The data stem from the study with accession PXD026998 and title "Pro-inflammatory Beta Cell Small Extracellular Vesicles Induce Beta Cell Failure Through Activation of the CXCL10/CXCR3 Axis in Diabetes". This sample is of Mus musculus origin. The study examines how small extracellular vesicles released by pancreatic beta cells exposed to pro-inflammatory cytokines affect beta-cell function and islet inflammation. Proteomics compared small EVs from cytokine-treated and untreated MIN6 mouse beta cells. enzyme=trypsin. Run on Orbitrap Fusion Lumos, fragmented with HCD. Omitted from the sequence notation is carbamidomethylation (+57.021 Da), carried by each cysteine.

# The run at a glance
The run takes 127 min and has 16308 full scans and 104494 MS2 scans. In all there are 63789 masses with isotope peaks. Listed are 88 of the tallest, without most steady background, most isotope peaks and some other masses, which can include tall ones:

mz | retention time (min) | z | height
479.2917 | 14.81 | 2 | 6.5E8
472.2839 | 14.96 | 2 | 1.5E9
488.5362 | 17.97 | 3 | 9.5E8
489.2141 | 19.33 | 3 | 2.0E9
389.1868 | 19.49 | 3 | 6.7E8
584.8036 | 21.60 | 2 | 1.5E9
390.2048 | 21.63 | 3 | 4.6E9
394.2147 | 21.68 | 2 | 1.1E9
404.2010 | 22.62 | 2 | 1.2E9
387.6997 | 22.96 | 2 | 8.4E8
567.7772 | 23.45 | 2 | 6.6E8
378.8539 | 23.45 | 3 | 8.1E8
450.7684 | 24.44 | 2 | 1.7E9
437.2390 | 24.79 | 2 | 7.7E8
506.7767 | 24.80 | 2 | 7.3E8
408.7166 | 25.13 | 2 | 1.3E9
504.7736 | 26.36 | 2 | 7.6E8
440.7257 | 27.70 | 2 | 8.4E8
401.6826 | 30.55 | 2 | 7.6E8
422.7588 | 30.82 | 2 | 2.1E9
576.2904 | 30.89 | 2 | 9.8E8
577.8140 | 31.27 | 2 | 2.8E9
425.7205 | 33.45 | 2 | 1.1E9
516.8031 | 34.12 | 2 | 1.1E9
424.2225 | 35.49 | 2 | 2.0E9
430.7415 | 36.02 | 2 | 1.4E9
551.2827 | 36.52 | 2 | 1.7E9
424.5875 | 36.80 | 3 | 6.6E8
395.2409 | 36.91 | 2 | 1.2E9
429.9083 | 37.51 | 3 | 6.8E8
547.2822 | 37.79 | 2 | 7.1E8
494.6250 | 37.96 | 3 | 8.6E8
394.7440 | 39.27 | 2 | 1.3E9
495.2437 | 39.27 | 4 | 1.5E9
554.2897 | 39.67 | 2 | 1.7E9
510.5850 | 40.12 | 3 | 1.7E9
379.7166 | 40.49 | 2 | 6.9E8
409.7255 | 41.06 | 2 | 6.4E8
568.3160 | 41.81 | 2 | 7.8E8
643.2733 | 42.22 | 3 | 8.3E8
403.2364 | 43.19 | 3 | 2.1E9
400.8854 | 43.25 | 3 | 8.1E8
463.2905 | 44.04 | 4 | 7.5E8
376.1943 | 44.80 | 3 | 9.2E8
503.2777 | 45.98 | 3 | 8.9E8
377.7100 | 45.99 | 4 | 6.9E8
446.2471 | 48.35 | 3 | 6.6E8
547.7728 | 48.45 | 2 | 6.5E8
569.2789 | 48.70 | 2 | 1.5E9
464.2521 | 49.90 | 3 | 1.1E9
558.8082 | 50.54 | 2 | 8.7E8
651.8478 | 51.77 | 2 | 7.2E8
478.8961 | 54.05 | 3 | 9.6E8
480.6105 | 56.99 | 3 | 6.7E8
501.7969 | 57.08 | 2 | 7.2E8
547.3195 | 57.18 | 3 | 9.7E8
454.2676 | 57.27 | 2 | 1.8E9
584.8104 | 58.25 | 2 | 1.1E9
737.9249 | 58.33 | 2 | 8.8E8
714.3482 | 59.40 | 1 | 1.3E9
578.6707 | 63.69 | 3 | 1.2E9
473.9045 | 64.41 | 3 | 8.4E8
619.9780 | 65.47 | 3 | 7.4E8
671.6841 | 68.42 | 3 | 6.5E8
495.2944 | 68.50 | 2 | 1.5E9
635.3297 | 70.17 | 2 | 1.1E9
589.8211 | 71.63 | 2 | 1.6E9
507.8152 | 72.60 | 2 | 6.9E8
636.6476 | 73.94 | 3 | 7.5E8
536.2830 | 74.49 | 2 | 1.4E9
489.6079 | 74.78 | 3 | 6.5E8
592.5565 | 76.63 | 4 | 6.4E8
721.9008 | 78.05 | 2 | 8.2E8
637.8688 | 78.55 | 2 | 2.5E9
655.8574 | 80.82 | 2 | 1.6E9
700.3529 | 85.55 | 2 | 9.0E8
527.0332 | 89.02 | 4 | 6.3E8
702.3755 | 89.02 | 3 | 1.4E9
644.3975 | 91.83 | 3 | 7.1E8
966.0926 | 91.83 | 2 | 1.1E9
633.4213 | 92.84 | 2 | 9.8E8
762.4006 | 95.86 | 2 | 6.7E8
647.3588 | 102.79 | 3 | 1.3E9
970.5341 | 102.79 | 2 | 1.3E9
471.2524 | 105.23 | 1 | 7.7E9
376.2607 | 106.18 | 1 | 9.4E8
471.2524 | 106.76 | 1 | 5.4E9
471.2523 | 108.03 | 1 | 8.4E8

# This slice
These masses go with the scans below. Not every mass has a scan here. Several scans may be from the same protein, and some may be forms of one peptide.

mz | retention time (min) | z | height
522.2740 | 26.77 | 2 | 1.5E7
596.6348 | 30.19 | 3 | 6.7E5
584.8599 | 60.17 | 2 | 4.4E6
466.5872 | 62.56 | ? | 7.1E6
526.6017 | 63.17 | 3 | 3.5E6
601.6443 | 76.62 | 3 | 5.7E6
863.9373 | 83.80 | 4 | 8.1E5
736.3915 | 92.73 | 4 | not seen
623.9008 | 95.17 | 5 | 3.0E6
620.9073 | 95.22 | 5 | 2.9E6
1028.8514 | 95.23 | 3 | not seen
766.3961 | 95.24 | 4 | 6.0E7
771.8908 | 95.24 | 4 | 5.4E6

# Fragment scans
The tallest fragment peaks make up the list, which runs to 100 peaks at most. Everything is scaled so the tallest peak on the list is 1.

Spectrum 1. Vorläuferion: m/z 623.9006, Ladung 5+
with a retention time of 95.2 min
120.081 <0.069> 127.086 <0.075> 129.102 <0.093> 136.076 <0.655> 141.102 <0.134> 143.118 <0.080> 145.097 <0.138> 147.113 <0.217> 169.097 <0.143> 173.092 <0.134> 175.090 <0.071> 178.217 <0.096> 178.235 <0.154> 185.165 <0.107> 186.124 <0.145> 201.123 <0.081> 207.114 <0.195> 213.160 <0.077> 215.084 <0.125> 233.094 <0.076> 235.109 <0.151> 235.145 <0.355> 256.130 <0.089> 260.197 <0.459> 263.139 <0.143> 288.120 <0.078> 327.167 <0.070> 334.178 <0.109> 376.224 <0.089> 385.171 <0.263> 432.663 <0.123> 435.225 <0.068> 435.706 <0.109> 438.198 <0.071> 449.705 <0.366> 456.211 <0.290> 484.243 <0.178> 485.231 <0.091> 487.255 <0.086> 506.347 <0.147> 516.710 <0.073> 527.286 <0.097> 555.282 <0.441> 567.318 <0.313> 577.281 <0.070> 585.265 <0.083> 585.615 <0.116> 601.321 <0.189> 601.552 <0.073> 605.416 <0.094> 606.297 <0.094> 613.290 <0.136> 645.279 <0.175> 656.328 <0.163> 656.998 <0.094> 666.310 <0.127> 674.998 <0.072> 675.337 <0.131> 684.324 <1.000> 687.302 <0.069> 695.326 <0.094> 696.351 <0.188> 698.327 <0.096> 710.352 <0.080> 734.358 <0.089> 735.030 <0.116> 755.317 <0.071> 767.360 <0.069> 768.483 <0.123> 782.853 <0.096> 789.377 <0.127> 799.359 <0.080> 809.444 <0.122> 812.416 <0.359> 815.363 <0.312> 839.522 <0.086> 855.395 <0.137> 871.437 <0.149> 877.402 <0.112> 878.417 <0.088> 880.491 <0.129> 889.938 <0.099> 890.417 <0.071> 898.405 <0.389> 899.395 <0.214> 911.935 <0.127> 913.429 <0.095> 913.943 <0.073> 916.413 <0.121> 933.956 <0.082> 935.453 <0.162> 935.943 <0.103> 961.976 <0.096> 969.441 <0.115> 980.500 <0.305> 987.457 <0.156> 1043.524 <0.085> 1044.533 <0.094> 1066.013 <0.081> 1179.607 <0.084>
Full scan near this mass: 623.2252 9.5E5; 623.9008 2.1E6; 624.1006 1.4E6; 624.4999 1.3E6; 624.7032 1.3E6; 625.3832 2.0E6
Hits: unassigned

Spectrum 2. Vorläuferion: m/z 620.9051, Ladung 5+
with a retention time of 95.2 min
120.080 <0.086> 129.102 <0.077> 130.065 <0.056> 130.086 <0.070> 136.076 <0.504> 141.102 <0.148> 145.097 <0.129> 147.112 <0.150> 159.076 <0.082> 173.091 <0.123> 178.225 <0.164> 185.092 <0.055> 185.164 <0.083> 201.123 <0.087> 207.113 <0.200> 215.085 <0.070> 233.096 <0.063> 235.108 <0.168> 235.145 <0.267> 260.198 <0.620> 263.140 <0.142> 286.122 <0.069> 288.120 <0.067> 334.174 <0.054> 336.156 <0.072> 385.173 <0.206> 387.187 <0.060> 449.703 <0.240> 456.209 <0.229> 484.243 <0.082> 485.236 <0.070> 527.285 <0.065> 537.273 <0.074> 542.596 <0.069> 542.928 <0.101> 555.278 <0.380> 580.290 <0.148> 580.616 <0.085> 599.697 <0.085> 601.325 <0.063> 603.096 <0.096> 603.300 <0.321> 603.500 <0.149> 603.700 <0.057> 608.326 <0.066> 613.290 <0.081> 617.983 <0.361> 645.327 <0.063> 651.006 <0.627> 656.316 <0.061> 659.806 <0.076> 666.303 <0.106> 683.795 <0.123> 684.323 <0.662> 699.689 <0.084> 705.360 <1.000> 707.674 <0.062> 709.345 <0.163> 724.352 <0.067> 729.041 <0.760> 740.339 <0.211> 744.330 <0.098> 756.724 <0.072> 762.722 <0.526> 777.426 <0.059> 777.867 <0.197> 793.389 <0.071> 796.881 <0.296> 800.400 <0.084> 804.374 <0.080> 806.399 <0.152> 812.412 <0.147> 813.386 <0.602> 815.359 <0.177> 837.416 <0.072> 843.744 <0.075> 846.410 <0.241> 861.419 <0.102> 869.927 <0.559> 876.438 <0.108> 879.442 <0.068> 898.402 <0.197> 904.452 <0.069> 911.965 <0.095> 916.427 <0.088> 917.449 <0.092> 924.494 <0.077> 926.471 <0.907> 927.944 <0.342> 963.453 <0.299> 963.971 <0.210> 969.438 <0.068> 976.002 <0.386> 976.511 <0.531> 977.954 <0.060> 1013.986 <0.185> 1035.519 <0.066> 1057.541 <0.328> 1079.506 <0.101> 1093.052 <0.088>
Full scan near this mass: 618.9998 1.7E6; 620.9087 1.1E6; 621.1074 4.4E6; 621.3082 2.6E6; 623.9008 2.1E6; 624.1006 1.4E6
Hits: no peptide assigned

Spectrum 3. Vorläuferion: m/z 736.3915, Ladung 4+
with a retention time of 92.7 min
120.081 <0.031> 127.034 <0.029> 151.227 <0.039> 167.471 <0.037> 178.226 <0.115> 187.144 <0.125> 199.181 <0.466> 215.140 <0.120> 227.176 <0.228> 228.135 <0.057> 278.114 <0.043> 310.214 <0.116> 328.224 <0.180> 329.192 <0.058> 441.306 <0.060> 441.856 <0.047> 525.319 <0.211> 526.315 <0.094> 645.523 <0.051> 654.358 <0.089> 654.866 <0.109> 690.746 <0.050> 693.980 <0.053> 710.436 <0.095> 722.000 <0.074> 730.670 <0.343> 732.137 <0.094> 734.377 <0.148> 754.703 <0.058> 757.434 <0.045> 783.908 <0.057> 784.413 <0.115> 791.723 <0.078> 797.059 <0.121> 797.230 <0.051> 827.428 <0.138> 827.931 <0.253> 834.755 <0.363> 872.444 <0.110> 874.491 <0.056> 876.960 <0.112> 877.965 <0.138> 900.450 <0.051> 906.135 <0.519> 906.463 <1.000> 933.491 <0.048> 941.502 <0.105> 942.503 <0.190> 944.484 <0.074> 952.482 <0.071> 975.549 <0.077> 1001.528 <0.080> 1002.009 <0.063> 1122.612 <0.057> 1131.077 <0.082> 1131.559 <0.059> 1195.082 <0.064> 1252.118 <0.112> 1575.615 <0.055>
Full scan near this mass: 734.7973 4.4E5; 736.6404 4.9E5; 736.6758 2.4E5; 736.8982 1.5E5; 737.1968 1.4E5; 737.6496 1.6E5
Hits: unknown

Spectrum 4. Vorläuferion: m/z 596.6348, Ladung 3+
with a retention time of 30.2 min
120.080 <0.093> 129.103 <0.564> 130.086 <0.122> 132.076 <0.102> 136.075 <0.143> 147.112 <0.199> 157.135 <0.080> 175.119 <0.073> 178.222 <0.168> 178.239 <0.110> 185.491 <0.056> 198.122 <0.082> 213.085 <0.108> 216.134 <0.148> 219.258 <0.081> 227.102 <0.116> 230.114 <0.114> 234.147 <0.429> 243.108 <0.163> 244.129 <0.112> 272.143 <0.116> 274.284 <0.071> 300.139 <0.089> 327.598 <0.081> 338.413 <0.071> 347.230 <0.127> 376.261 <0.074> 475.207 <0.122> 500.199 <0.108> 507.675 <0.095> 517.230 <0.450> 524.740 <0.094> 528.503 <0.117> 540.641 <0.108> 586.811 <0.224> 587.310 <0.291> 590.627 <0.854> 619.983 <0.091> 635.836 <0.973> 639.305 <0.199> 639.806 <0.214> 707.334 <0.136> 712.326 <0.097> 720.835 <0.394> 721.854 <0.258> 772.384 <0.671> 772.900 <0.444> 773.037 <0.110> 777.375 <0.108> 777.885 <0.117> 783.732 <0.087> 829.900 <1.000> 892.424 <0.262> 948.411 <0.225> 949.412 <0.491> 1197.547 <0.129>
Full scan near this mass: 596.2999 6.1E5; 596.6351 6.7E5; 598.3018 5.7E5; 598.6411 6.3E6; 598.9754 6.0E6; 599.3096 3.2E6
Hits:
1. KDTGDTRESSSIYISK at M+1 - very high
Interpreted peaks: y1-H2O 129.10; y1-NH3 130.09; imm Y 136.08; y1 147.11; a2 216.13; b2-NH3 227.10; y2 234.15; b2 244.13; y3 347.23; b5-NH3 500.20; b5 517.23; p-NH3^3+ 590.63; y11^2+ 635.84; b12^2+ 639.31; b12^2+ isotope 639.81; b13-NH3^2+ 712.33; b13^2+ 720.84; y13^2+ 721.85; y14^2+ 772.38; b14^2+ 777.38; y15^2+ 829.90

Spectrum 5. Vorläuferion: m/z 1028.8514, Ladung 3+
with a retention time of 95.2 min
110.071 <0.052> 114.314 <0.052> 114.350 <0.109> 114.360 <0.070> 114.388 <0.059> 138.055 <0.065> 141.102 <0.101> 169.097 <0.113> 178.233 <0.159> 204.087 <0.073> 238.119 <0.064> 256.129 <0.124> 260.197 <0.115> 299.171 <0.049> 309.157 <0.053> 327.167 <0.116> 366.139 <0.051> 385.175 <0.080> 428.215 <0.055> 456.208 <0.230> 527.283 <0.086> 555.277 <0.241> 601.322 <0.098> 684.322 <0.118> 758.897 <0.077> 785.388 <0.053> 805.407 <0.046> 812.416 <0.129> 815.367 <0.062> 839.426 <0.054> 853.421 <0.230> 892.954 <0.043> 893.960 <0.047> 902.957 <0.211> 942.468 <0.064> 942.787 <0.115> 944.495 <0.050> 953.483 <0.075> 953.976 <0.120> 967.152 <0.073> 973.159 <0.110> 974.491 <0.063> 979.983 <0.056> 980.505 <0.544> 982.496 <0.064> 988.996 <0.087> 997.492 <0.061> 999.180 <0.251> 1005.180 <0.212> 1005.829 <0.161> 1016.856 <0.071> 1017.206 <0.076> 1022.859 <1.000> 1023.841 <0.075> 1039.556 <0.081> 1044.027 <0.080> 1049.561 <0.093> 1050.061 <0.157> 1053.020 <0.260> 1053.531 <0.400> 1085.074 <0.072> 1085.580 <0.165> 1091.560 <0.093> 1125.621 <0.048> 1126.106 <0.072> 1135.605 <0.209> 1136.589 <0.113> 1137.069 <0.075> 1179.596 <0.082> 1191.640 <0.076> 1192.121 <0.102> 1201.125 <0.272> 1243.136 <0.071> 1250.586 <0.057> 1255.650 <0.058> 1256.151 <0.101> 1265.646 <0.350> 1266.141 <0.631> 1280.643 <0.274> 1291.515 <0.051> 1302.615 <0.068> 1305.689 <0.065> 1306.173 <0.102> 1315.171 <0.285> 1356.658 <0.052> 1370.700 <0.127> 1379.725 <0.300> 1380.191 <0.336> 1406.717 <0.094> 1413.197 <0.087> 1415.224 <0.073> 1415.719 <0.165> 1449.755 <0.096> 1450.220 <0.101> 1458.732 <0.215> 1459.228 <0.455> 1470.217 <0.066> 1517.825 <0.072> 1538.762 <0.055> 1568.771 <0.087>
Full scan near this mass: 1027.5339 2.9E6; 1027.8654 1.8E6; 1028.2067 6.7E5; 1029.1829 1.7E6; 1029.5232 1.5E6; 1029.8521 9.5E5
Hits: no confident match

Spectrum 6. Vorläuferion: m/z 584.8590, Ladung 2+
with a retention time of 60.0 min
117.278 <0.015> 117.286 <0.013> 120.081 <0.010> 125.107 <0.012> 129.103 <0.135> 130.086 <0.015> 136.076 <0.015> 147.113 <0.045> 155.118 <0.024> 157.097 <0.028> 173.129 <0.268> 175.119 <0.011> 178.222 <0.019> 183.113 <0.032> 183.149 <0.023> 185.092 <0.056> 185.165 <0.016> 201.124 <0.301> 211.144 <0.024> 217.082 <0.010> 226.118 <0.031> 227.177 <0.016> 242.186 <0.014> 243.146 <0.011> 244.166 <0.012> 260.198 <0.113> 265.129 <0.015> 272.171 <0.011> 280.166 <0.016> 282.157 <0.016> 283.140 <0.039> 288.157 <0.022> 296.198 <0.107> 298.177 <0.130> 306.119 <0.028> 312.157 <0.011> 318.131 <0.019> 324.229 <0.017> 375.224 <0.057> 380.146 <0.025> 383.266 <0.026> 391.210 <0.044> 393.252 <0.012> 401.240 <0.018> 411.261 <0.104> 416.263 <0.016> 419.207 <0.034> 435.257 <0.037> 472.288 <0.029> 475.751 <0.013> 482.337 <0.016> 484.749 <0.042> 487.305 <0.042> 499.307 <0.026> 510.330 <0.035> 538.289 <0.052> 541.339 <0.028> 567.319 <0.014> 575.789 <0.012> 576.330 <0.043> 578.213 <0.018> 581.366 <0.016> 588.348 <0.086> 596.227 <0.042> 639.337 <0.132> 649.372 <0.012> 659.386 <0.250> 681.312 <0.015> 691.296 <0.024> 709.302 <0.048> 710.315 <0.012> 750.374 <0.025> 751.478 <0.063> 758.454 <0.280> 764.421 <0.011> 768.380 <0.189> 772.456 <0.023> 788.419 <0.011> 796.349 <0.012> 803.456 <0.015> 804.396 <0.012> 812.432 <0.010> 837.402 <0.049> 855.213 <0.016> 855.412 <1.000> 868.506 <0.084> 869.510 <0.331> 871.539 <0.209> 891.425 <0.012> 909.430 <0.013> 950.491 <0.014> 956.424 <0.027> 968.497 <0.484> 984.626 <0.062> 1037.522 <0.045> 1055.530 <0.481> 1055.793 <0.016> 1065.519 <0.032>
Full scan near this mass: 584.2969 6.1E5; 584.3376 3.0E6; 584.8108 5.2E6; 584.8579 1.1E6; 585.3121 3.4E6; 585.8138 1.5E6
Hits:
1. SPILVATAVAAR - very high
Source protein: ATP-dependent RNA helicase DDX3X (Ddx3x, Q62167) (or a close relative)
Interpreted peaks: a2 157.10; y1 175.12; b2 185.09; b3-H2O 280.17; b3 298.18; PIL internal 324.23; a4 383.27; b4-H2O 393.25; b4 411.26; y4 416.26; a5 482.34; y5 487.31; b5 510.33; y11^2+ 541.34; b6 581.37; y6 588.35; y7 659.39; y8 758.45; y9 871.54; y10 984.63
Further peaks fit a co-eluting peptide: LSISETYDLK (2+), giving y1 147.11; b2 201.12; y2 260.20; y3 375.22; b4 401.24; y4 538.29; y5 639.34; y6 768.38; y7 855.41; y8 968.50; y9 1055.53

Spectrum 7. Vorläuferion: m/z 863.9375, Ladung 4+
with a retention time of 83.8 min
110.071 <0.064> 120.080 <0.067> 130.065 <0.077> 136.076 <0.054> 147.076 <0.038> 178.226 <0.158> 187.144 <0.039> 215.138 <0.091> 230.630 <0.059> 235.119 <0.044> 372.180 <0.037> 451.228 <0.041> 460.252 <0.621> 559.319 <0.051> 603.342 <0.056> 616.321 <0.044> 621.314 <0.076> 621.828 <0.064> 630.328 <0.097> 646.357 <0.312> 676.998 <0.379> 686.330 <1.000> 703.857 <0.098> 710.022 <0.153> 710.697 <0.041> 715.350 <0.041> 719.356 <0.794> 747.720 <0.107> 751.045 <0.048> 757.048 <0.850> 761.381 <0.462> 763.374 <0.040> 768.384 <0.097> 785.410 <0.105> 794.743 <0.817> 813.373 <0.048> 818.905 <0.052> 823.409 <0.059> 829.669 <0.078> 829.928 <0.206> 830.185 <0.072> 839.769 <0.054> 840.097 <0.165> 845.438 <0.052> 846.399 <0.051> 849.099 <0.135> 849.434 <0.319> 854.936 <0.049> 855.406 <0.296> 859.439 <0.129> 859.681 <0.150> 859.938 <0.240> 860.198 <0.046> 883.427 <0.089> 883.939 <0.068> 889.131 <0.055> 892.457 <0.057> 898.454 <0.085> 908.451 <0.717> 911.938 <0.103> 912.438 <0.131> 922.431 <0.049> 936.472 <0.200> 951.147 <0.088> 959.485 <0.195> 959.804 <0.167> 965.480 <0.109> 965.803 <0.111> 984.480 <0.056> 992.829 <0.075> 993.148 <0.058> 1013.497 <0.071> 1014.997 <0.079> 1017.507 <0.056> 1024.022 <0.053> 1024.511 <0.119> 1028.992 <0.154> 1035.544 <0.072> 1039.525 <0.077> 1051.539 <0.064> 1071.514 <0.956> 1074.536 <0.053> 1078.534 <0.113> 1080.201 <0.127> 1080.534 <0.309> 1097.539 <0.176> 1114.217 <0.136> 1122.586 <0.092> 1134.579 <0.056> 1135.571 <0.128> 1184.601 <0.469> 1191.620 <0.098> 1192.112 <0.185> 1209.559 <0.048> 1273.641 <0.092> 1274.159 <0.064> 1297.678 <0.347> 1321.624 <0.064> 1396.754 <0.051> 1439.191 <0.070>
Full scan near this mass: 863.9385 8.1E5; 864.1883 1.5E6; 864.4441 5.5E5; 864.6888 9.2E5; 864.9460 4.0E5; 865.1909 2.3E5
Hits:
1. LTSLSDRYVSHFETDGPHVLLYFDSVPTTR - high
Source protein: Complement C4-B (C4b, P01029) (or a close relative)
Interpreted peaks: imm H 110.07; imm F 120.08; imm Y 136.08; a2 187.14; b2 215.14; b11-H2O^2+ 621.31; b11^2+ 630.33; b12^2+ 703.86; b13^2+ 768.38; b14^2+ 818.91; p-H2O^4+ 859.44; p-NH3^4+ 859.68; p-NH3^4+ isotope 859.94; b8 936.47; y17^2+ 959.49; y25^3+ 984.48; y26^3+ 1013.50; y18-H2O^2+ 1015.00; y18^2+ 1024.02; b9 1035.54; b19^2+ 1071.51; y28^3+ 1080.20; y28^3+ isotope 1080.53; y19^2+ 1097.54; b10 1122.59; b21^2+ 1184.60

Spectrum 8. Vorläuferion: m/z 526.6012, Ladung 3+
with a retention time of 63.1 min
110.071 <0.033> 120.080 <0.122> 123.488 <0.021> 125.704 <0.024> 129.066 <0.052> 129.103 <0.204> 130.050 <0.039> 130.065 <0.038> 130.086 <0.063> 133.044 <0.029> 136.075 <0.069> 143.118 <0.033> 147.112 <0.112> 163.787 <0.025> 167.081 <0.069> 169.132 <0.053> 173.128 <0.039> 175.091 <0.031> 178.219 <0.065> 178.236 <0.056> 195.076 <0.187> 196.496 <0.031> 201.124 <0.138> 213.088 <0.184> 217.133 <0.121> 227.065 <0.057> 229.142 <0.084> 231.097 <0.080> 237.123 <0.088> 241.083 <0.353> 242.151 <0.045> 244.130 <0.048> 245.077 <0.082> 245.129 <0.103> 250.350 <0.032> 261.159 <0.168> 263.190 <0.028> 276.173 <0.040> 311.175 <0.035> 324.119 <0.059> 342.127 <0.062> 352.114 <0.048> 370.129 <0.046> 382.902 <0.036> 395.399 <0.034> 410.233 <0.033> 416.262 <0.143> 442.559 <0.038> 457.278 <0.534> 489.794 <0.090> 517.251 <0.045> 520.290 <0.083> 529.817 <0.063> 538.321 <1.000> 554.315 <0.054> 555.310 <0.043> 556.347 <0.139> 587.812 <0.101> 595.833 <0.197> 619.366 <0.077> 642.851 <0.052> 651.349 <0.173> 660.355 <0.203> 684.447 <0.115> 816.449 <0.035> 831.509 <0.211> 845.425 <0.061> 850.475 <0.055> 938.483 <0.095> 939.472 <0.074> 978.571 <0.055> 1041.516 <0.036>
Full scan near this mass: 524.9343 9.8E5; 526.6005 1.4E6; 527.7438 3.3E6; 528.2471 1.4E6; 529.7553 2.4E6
Hits:
1. EEEDPFFKVPVNK - very high
Interpreted peaks: imm F 120.08; y1-H2O 129.10; y1-NH3 130.09; y1 147.11; DP internal 213.09; PF-CO internal 217.13; ED-H2O internal 227.07; y4^2+ 229.14; a2 231.10; b2-H2O 241.08; y2-NH3 244.13; ED internal 245.08; PF internal 245.13; y2 261.16; FK internal 276.17; b3-H2O 370.13; y7^2+ 416.26; y4 457.28; y8^2+ 489.79; PFFK internal 520.29; y9^2+ 538.32; y5 556.35; y10^2+ 595.83; PFFKV internal 619.37; y11-H2O^2+ 651.35; y11^2+ 660.36; y6 684.45; y7 831.51; y8 978.57

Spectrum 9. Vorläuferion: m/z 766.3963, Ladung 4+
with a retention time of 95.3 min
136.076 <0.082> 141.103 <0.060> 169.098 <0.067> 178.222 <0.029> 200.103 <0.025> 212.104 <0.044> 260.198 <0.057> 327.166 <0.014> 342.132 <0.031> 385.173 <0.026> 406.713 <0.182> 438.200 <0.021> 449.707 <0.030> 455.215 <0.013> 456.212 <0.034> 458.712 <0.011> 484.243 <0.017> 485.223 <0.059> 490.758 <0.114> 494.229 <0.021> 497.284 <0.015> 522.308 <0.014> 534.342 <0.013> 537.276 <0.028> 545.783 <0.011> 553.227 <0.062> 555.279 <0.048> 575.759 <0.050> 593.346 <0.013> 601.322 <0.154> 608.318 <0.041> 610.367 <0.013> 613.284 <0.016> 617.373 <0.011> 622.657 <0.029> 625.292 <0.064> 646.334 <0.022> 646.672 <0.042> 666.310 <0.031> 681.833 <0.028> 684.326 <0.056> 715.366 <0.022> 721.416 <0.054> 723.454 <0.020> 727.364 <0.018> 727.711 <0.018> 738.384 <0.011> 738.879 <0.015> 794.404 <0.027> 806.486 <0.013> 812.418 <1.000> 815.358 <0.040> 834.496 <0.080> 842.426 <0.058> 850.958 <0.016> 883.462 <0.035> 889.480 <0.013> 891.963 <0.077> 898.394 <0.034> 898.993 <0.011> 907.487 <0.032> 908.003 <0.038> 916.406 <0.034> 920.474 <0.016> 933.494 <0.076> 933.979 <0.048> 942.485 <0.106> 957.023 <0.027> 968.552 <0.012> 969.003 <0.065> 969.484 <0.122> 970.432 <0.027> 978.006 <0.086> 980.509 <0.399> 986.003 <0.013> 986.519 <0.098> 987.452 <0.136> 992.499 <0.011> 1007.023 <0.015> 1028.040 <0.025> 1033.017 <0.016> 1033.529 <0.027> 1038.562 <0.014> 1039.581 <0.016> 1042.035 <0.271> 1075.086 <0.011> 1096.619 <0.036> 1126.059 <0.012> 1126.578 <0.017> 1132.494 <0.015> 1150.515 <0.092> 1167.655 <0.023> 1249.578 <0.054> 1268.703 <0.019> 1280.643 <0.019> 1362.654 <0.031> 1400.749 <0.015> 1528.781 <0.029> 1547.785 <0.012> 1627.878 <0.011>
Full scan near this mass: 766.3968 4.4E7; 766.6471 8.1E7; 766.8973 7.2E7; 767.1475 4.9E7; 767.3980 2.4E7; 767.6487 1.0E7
Hits:
1. APSAEVEMTAYVILAHVTAQPAPNPEDLK - moderate
2. PASAEVEMTAYVILAHVTAQPAPNPEDLK - very low
Two adjacent residues could be the other way round.
Interpreted peaks, assuming the first: imm Y 136.08; a2 141.10; b2 169.10; AQ internal 200.10; PN internal 212.10; y2 260.20; b4 327.17; PED internal 342.13; PSAE internal 385.17; y7^2+ 406.71; b5-H2O 438.20; PEDL internal 455.22; b5 456.21; PSAEV internal 484.24; y9^2+ 490.76; b6-H2O 537.28; y10-H2O^2+ 545.78; PNPED internal 553.23; b6 555.28; y5 601.32; PSAEVE internal 613.28; b7-H2O 666.31; b7 684.33; y6 715.37; y15^2+ 794.40; y7 812.42; b8 815.36; b16^2+ 842.43; y16^2+ 850.96; y8 883.46; b17^2+ 891.96; b9-H2O 898.39; y17-NH3^2+ 898.99; y17^2+ 907.49; b9 916.41; b18-H2O^2+ 933.49; b18^2+ 942.49; y18^2+ 957.02; b19-H2O^2+ 969.00; b19^2+ 978.01; y9 980.51; b10 987.45; b20-H2O^2+ 1033.02; b20-NH3^2+ 1033.53; y19^2+ 1038.56; b20^2+ 1042.04; b11-H2O 1132.49; b11 1150.52; b12 1249.58; y12 1280.64; b13 1362.65; b15-H2O 1528.78

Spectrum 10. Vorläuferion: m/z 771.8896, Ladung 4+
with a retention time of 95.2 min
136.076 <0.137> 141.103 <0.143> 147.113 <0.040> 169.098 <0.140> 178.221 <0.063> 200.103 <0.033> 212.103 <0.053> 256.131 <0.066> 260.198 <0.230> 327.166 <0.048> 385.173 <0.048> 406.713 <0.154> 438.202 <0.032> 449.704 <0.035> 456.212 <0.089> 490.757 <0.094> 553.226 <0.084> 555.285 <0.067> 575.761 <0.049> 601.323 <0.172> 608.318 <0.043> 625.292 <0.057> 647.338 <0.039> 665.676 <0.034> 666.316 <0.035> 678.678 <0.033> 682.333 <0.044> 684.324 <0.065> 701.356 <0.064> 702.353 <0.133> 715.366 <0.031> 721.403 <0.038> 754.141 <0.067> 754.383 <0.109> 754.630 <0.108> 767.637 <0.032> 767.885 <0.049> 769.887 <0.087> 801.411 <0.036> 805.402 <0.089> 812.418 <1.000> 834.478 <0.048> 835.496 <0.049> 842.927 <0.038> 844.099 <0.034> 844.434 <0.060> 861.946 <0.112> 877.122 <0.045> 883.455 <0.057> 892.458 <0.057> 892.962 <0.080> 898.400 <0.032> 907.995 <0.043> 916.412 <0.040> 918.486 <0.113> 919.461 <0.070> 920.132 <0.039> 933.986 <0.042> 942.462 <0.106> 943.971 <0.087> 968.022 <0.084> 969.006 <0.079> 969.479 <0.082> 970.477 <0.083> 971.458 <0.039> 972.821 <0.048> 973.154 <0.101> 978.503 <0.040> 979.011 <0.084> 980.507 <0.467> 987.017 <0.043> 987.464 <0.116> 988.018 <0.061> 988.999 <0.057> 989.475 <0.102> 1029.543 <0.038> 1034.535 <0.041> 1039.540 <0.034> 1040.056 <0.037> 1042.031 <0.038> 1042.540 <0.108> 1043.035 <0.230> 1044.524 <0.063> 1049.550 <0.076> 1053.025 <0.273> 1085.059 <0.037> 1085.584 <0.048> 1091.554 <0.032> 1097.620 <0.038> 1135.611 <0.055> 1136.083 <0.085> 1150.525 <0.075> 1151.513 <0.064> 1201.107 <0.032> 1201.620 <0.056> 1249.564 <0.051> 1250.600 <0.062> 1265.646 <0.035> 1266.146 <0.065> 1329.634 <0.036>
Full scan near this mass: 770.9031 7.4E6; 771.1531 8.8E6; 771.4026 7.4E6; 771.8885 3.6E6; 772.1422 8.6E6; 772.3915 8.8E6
Hits: not identified

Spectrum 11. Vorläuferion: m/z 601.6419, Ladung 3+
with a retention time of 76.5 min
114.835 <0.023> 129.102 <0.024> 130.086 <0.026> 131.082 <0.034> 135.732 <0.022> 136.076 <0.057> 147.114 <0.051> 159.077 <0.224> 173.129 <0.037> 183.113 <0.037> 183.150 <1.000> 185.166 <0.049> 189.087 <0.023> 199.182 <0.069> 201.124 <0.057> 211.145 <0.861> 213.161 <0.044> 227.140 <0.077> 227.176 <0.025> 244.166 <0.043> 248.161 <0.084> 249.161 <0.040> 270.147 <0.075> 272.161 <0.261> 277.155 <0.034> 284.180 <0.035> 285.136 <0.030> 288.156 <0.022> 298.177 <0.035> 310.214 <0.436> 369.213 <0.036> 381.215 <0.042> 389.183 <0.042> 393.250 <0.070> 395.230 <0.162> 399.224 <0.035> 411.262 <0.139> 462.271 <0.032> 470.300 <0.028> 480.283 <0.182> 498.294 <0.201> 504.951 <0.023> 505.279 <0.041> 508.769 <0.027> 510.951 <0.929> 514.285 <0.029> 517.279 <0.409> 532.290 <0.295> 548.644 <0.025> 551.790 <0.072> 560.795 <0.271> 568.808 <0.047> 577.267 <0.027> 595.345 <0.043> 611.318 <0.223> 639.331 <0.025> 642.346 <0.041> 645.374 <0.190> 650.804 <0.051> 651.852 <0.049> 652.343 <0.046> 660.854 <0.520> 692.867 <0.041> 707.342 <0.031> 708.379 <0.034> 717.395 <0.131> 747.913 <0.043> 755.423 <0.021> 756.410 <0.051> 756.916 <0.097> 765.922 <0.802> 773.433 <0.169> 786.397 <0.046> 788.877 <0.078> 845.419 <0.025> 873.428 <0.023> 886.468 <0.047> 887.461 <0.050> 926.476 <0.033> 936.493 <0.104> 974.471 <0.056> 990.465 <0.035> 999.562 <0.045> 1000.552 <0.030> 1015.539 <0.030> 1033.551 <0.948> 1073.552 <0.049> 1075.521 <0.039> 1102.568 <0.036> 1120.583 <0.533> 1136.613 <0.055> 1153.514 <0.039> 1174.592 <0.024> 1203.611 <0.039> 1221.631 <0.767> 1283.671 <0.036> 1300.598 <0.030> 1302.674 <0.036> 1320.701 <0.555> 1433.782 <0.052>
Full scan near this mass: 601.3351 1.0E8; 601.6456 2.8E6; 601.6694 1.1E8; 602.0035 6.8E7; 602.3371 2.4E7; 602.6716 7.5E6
Hits:
1. ILYLFYEDMKENPK - high
Interpreted peaks: y1-H2O 129.10; y1-NH3 130.09; imm Y 136.08; y1 147.11; a2 199.18; y2-NH3 227.14; b2 227.18; y2 244.17; y9^2+ 577.27; y10^2+ 650.80; y11^2+ 707.34; y12^2+ 788.88; y13^2+ 845.42; y8 990.47; y9 1153.51; y10 1300.60
Further peaks fit a co-eluting peptide: TGIPIVTSPYQIHFTK (3+), giving b2 159.08; y2 248.16; b3 272.16; b4 369.21; y3 395.23; y4 532.29; y5 645.37; y6 773.43; y7 936.49; y8 1033.55; y9 1120.58; y10 1221.63; y11 1320.70; y12 1433.78

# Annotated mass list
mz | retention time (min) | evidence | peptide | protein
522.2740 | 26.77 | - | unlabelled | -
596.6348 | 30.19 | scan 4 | KDTGDTRESSSIYISK at M+1 | -
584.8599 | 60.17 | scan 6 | SPILVATAVAAR | Ddx3x (or a close relative)
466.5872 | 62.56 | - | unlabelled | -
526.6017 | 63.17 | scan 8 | EEEDPFFKVPVNK | -
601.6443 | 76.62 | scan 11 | ILYLFYEDMKENPK | -
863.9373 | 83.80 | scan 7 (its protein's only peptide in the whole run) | LTSLSDRYVSHFETDGPHVLLYFDSVPTTR | C4b (or a close relative) (rests on one peptide)
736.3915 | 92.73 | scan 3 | unlabelled | -
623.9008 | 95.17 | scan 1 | unlabelled | -
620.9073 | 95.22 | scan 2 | unlabelled | -
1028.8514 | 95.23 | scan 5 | unlabelled | -
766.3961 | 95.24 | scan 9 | APSAEVEMTAYVILAHVTAQPAPNPEDLK (uncertain) | -
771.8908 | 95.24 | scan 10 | unlabelled | -